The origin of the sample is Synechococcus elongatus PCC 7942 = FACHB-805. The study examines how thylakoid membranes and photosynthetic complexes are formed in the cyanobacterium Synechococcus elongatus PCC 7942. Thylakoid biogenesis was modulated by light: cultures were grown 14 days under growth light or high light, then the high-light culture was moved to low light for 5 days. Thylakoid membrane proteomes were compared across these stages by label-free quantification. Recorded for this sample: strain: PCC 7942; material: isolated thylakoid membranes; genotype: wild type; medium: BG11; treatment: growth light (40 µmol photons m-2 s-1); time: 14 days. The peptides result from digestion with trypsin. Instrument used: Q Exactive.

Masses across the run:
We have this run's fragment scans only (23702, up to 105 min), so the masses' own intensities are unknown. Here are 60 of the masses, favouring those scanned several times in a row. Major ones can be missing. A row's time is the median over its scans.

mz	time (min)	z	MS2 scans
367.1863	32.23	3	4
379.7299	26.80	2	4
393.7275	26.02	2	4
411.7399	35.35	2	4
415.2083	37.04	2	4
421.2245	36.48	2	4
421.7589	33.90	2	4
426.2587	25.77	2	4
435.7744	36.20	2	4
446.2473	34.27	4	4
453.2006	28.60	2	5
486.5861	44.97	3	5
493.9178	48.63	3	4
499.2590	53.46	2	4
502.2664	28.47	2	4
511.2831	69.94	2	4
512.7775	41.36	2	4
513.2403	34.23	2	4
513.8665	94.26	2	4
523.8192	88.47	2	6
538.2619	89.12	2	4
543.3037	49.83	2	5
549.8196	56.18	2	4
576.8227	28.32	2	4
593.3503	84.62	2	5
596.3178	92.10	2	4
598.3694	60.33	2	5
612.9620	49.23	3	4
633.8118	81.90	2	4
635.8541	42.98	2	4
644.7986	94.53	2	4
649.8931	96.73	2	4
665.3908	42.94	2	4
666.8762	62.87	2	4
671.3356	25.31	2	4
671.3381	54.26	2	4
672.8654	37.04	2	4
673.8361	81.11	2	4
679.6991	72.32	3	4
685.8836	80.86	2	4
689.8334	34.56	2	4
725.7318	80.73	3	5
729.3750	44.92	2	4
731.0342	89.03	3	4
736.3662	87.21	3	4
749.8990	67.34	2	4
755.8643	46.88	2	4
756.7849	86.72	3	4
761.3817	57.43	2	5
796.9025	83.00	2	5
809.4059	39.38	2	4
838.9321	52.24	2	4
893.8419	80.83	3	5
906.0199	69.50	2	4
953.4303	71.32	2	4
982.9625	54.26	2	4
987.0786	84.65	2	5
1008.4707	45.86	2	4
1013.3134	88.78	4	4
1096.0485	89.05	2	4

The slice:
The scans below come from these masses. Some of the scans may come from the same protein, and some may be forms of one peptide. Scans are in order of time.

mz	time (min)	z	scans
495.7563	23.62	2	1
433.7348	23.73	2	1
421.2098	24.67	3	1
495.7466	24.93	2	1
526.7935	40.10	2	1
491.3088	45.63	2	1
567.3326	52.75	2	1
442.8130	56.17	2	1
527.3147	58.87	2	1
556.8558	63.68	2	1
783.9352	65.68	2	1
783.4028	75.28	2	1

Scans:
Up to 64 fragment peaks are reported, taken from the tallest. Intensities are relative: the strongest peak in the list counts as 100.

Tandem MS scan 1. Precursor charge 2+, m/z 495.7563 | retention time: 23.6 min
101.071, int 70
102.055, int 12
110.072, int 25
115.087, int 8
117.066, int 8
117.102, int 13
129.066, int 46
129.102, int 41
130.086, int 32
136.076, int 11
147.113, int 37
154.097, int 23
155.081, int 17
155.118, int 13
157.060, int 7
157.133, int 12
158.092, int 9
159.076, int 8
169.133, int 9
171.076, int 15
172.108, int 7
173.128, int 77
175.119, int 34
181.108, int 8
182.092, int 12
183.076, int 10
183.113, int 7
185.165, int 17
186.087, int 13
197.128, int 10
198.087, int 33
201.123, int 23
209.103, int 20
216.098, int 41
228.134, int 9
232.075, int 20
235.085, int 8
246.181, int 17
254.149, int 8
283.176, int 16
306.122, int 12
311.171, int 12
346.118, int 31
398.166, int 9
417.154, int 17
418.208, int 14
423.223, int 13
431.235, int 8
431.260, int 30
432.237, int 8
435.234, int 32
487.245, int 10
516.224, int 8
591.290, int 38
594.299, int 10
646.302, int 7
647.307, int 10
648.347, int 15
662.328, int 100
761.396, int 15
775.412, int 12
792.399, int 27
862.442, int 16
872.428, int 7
Labelled peaks:
- y1+, 147.113
- y2+, 246.181
- y4+, 431.260
- y5+, 591.290
- y6+, 662.328
- y7+, 775.412
- y8+, 862.442
- b2+, 129.066
- b3+, 216.098
- y1-H2O+, 129.102
- y1-NH3+, 130.086
- b3-H2O+, 198.087
- b4-H2O+, 311.171
- a2+, 101.071
- parent-NH3++, 487.245
- internal C(cam)GQ, 346.118
- internal AC(cam)GQ, 417.154
Leading candidate: GASLAC(cam)GQVK - very high

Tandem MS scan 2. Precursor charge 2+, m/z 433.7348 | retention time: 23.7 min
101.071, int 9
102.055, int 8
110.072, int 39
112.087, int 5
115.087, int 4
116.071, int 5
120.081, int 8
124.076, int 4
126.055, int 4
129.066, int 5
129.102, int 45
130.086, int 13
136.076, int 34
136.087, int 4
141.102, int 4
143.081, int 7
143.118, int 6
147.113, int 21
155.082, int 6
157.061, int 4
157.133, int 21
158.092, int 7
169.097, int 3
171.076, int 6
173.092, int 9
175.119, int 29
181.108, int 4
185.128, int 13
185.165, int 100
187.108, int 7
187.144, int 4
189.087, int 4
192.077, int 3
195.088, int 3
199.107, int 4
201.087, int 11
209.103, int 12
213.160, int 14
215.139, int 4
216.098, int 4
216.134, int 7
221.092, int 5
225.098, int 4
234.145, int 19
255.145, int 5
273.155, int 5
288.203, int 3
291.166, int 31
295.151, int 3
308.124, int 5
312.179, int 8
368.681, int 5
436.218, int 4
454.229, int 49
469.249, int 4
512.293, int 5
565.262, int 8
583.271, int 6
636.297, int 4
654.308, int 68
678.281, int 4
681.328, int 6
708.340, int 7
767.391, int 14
Labelled peaks:
- y1+, 147.113
- y2+, 234.145
- y3+, 291.166
- y4+, 454.229
- y5+, 583.271
- y6+, 654.308
- y7+, 767.391
- b2+, 213.160
- y1-H2O+, 129.102
- y1-NH3+, 130.086
- y2-H2O+, 216.134
- y3-H2O+, 273.155
- y4-H2O+, 436.218
- y5-H2O+, 565.262
- y6-H2O+, 636.297
- a2+, 185.165
- internal IA-CO, 157.133
- internal AE-CO, 173.092
- internal IA, 185.128
- internal AE, 201.087
- internal YG, 221.092
- internal YGS, 308.124
- imm(E), 102.055
- imm(Y), 136.076
Leading candidate: VIAEYGSK - very high

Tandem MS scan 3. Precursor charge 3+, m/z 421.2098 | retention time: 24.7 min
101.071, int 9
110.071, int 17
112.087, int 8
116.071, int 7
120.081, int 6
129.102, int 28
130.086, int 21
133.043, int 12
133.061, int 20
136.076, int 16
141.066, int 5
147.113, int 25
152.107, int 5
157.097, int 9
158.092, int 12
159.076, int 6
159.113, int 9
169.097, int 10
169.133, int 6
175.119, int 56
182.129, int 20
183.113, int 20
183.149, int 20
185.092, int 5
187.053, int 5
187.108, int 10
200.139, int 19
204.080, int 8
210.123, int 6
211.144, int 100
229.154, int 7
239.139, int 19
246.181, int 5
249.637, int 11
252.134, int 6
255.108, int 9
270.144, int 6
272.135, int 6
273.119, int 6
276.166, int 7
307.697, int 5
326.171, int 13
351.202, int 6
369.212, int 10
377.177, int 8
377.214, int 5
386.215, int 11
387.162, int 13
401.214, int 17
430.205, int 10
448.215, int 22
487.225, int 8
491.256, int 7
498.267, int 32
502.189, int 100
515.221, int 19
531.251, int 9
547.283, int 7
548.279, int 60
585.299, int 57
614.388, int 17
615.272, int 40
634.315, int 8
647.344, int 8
Labelled peaks:
- y1+, 175.119
- y3+, 377.177
- y4+, 448.215
- y5+, 547.283
- y6+, 634.315
- b2+, 272.135
- b4+, 515.221
- y1-NH3+, 158.092
- y2-NH3+, 273.119
- y4-H2O+, 430.205
- b2-NH3+, 255.108
- a4+, 487.225
- imm(R-NH3), 112.087
Leading candidate: DRNEISVASDR - very high

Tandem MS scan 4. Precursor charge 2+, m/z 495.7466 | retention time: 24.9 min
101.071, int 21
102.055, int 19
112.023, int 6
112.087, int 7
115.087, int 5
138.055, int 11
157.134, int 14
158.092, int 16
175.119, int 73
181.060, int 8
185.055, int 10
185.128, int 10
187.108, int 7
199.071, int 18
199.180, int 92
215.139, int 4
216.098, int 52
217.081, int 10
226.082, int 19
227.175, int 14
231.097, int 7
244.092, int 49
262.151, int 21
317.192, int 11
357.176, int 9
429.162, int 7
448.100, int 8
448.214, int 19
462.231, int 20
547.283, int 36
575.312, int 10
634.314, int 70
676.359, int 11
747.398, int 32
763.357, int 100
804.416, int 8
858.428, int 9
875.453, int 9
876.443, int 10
Compared with scan 3, this peptide measures about 271.13 Da lighter. The peaks in common include scan 3's y1+, y4+, y5+ and y6+. Moved by the same mass: that scan's b4+ to 244.092 (b2+ here).
Labelled peaks:
- y1+, 175.119
- y4+, 448.214
- y5+, 547.283
- y6+, 634.314
- y7+, 747.398
- y8+, 876.443
- b2+, 244.092
- b3+, 357.176
- y1-NH3+, 158.092
- y8-H2O+, 858.428
- b2-H2O+, 226.082
- a2+, 216.098
- internal SV, 187.108
- imm(E), 102.055
- imm(R-NH3), 112.087
Leading candidate: NEISVASDR - very high
Likely also present: IAQTIAESR [z=2] - b2+ 185.128, y2+ 262.151, y4+ 462.231, y5+ 575.312, y6+ 676.359, y7+ 804.416, y8+ 875.453

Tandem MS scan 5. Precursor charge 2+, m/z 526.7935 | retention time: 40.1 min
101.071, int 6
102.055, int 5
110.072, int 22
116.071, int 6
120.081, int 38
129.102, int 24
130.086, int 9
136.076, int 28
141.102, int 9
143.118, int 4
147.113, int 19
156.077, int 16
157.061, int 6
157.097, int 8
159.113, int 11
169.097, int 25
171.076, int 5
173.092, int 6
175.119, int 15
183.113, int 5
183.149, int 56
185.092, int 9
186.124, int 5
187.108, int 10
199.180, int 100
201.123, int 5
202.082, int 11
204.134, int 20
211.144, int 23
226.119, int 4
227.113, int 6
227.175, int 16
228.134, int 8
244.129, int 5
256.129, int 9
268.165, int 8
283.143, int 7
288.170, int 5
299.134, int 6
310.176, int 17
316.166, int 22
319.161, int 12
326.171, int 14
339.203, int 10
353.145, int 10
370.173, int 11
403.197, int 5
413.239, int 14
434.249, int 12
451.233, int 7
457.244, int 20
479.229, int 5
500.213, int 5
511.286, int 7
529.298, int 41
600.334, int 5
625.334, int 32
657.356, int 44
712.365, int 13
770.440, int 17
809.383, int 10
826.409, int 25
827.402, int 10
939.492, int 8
Labelled peaks:
- y1+, 147.113
- y2+, 310.176
- y3+, 457.244
- y5+, 625.334
- y6+, 712.365
- y7+, 826.409
- y8+, 939.492
- b2+, 227.175
- y1-H2O+, 129.102
- y1-NH3+, 130.086
- y4-NH3++, 256.129
- y7-NH3+, 809.383
- a2+, 199.180
- internal NSP, 299.134
- internal PAF, 316.166
- internal NSPA, 370.173
- internal SPAF, 403.197
- internal PAFY, 479.229
- imm(F), 120.081
- imm(Y), 136.076
Leading candidate: IINSPAFYK - very high

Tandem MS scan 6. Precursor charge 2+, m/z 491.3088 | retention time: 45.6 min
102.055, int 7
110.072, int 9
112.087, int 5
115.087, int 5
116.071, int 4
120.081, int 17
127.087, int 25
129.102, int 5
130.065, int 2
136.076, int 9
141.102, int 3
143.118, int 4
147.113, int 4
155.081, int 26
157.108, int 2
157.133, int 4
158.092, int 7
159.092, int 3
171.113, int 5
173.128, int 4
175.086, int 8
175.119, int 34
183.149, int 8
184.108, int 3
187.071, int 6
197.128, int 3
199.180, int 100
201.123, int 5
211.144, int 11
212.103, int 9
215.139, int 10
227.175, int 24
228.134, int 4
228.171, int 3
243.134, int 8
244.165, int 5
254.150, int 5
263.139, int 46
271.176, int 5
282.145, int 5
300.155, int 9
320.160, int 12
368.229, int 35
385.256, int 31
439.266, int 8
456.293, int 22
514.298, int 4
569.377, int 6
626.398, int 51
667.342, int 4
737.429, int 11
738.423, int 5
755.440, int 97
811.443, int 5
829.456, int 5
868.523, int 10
Labelled peaks:
- y1+, 175.119
- y3+, 385.256
- y4+, 456.293
- y5+, 569.377
- y6+, 626.398
- y7+, 755.440
- y8+, 868.523
- b2+, 227.175
- y1-H2O+, 157.108
- y1-NH3+, 158.092
- y2-NH3+, 271.176
- y3-NH3+, 368.229
- y4-NH3+, 439.266
- y7-H2O+, 737.429
- a2+, 199.180
- internal GI-CO, 143.118
- internal GI, 171.113
- internal PL-CO, 183.149
- internal EG, 187.071
- internal PL, 211.144
- internal IE-CO, 215.139
- internal IE, 243.134
- internal IEG-H2O, 282.145
- internal IEG, 300.155
- imm(E), 102.055
- imm(R-NH3), 112.087
Leading candidate: IIEGIAPLR - very high

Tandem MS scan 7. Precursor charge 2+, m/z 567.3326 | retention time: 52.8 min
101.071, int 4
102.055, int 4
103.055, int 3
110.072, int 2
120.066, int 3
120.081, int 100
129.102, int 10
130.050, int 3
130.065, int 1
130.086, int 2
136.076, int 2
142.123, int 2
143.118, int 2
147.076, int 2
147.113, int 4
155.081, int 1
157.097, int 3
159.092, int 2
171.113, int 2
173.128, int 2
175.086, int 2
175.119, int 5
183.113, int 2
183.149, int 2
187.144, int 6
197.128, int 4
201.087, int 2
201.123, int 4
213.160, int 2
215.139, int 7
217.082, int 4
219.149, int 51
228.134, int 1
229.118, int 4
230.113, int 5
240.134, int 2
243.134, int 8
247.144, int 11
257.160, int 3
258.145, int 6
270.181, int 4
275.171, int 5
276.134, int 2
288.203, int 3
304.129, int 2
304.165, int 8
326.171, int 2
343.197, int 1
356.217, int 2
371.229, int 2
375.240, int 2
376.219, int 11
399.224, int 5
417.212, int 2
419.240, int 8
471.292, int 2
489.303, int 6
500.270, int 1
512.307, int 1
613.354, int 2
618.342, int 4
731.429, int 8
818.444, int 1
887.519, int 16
Labelled peaks:
- y1+, 147.113
- y2+, 275.171
- y3+, 376.219
- y4+, 489.303
- y5+, 618.342
- y6+, 731.429
- y8+, 887.519
- b2+, 247.144
- b3+, 304.165
- y1-H2O+, 129.102
- y1-NH3+, 130.086
- y2-H2O+, 257.160
- y2-NH3+, 258.145
- y4-H2O+, 471.292
- a2+, 219.149
- internal VG, 157.097
- internal LT-CO, 187.144
- internal LT-H2O, 197.128
- internal VL, 213.160
- internal LT, 215.139
- internal TQ, 230.113
- internal LE, 243.134
- internal GVL, 270.181
- internal LTQ, 343.197
- internal LEL, 356.217
- internal GVLE, 399.224
- imm(Q), 101.071
- imm(E), 102.055
- imm(F), 120.081
Leading candidate: FVGVLELTQK - very high

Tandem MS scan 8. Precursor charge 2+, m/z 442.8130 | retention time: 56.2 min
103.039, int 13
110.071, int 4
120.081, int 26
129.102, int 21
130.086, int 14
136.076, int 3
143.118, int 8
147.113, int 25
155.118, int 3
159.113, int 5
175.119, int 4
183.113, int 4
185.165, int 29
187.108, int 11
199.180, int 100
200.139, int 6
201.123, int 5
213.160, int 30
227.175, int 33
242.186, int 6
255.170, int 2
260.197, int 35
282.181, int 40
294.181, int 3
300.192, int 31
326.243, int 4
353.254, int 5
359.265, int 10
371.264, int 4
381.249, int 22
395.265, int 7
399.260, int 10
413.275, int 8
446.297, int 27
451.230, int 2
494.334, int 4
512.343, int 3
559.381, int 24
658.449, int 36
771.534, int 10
Labelled peaks:
- y1+, 147.113
- y2+, 260.197
- y3+, 359.265
- y4+, 446.297
- y5+, 559.381
- y6+, 658.449
- y7+, 771.534
- b2+, 227.175
- b3+, 326.243
- y1-H2O+, 129.102
- y1-NH3+, 130.086
- y2-H2O+, 242.186
- a2+, 199.180
- internal SV-CO, 159.113
- internal IS-H2O, 183.113
- internal LV-CO, 185.165
- internal SV, 187.108
- internal IS, 201.123
- internal LV, 213.160
- internal VIS-H2O, 282.181
- internal VIS, 300.192
- internal VISV, 399.260
- internal LVIS, 413.275
Leading candidate: LLVISVLK - very high

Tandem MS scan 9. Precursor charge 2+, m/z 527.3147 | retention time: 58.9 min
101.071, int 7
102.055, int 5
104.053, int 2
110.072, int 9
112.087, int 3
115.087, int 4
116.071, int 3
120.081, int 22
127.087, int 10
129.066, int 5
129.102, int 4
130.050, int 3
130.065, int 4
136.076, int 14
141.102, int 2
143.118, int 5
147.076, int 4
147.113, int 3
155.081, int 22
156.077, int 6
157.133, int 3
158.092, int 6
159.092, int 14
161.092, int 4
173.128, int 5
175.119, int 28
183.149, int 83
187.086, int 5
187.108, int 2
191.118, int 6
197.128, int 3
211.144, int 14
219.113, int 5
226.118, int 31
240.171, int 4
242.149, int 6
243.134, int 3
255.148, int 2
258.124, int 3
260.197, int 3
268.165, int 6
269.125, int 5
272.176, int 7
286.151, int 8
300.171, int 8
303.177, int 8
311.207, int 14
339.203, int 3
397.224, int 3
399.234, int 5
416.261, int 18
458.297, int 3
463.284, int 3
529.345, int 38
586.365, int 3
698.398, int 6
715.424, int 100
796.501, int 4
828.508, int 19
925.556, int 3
Labelled peaks:
- y1+, 175.119
- y2+, 303.177
- y3+, 416.261
- y4+, 529.345
- y5+, 715.424
- y6+, 828.508
- y7+, 925.556
- y7++, 463.284
- b2+, 129.066
- b3+, 226.118
- b4+, 339.203
- y1-NH3+, 158.092
- y2-NH3+, 286.151
- y3-NH3+, 399.234
- y5-NH3+, 698.398
- a2+, 101.071
- a4+, 311.207
- internal GP-CO, 127.087
- internal GP, 155.081
- internal PI-CO, 183.149
- internal PI, 211.144
- internal LQ, 242.149
- internal GPI, 268.165
- internal IW-CO, 272.176
- internal IW, 300.171
- internal PIW, 397.224
- imm(R-NH3), 112.087
- imm(W), 159.092
Leading candidate: AGPIWLLQR - very high

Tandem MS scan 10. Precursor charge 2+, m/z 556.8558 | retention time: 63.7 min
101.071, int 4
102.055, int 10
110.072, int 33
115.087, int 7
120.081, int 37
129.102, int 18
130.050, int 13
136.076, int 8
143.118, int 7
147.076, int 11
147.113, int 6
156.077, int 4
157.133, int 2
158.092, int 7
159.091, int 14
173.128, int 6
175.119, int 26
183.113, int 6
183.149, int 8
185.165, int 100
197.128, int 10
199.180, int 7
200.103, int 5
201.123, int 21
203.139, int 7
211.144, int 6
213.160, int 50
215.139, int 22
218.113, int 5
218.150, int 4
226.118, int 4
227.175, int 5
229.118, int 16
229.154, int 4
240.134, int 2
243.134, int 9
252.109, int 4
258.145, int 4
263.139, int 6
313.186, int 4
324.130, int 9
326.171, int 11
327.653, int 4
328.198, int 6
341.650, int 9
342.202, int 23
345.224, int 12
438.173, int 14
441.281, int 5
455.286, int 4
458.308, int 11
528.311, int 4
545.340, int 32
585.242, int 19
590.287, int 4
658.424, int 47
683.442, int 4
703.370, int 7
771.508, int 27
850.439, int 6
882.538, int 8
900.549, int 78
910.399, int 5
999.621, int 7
Labelled peaks:
- y1+, 175.119
- y3+, 345.224
- y4+, 458.308
- y5+, 545.340
- y6+, 658.424
- y7+, 771.508
- y8+, 900.549
- y9+, 999.621
- b2+, 213.160
- b3+, 342.202
- b4+, 455.286
- y1-NH3+, 158.092
- y3-NH3+, 328.198
- y4-NH3+, 441.281
- y5-NH3+, 528.311
- y8-H2O+, 882.538
- a2+, 185.165
- internal LS-CO, 173.128
- internal LS-H2O, 183.113
- internal IL-CO, 199.180
- internal LS, 201.123
- internal EI-CO, 215.139
- internal IL, 227.175
- internal VE, 229.118
- internal SLG-H2O, 240.134
- internal EI, 243.134
- internal SLG, 258.145
- imm(E), 102.055
Leading candidate: LVEILSLGLR - very high

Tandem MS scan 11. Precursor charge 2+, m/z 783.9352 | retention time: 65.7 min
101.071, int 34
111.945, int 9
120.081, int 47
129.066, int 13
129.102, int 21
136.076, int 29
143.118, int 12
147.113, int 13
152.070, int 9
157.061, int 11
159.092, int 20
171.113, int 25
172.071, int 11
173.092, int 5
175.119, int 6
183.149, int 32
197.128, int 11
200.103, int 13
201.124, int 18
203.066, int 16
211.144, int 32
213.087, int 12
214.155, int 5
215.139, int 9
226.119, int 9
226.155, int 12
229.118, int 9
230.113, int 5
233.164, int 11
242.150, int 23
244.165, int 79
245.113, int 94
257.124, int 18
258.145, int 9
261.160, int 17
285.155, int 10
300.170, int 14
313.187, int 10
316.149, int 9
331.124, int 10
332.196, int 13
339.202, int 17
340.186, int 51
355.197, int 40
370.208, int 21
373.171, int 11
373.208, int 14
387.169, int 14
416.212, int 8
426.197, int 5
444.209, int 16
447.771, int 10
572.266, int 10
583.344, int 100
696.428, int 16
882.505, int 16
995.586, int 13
Labelled peaks:
- y1+, 147.113
- y2+, 244.165
- y3+, 373.208
- y5+, 583.344
- y6+, 696.428
- y7+, 882.505
- y8+, 995.586
- b2+, 203.066
- b3+, 316.149
- b4+, 373.171
- b5+, 444.209
- b6+, 572.266
- y1-H2O+, 129.102
- y2-H2O+, 226.155
- y3-H2O+, 355.197
- b5-H2O+, 426.197
- a5+, 416.212
- internal LGA, 242.150
- internal GAQ, 257.124
- internal AQI, 313.187
- internal PIE, 340.186
- internal LGAQ, 370.208
- imm(Q), 101.071
- imm(W), 159.092
Leading candidate: SDLGAQIWIPIEPK - high

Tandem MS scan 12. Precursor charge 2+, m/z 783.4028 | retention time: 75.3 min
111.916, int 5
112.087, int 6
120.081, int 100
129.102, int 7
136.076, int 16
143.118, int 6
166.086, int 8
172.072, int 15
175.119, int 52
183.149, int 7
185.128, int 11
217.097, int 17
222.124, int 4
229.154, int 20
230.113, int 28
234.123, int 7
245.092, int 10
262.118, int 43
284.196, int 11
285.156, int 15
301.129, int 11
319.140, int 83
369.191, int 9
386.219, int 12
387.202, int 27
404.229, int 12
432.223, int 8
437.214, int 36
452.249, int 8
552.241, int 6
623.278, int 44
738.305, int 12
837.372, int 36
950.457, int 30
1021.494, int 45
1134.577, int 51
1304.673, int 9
Labelled peaks:
- y1+, 175.119
- y3+, 437.214
- y4+, 552.241
- y5+, 623.278
- y6+, 738.305
- y7+, 837.372
- y8+, 950.457
- y9+, 1021.494
- y10+, 1134.577
- y12+, 1304.673
- b2+, 262.118
- b3+, 319.140
- b4+, 432.223
- b2-NH3+, 245.092
- b3-H2O+, 301.129
- a2+, 234.123
- a4+, 404.229
- internal NG, 172.072
- internal LA, 185.128
- internal GIL, 284.196
- internal NGI, 285.156
- imm(R-NH3), 112.087
- imm(F), 120.081
Leading candidate: FNGILAIVDADFDR - very high

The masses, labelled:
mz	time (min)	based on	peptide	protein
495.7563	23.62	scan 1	GASLAC(cam)GQVK	Rieske domain-containing protein (Q31LK3)
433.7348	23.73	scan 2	VIAEYGSK	DUF4435 domain-containing protein (Q31RV7)
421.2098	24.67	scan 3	DRNEISVASDR	Rieske domain-containing protein (Q31LK3)
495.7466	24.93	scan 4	NEISVASDR	Rieske domain-containing protein (Q31LK3)
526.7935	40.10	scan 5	IINSPAFYK	DUF4435 domain-containing protein (Q31RV7)
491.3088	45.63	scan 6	IIEGIAPLR	Rieske domain-containing protein (Q31LK3)
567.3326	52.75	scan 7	FVGVLELTQK	sat
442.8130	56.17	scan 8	LLVISVLK	DUF4435 domain-containing protein (Q31RV7)
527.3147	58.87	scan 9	AGPIWLLQR	sat
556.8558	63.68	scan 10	LVEILSLGLR	DUF4435 domain-containing protein (Q31RV7)
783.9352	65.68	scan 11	SDLGAQIWIPIEPK	Rieske domain-containing protein (Q31LK3)
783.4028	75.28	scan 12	FNGILAIVDADFDR	DUF4435 domain-containing protein (Q31RV7)

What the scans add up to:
- Scans 1, 3, 4, 6 and 11: 5 peptides of Rieske domain-containing protein (Synpcc7942_2036, Q31LK3). These scans cover residues 57-66, 191-204 and 295-314 of its 334 residues.
- Scans 2, 5, 8, 10 and 12: 5 peptides of DUF4435 domain-containing protein (Synpcc7942_0180, Q31RV7). These scans cover residues 59-66, 74-87, 110-126 and 225-234 of its 290 residues.
- Scans 7 and 9: 2 peptides of Sulfate adenylyltransferase (sat, Q31RJ2). These scans cover residues 114-123 and 158-166 of its 395 residues.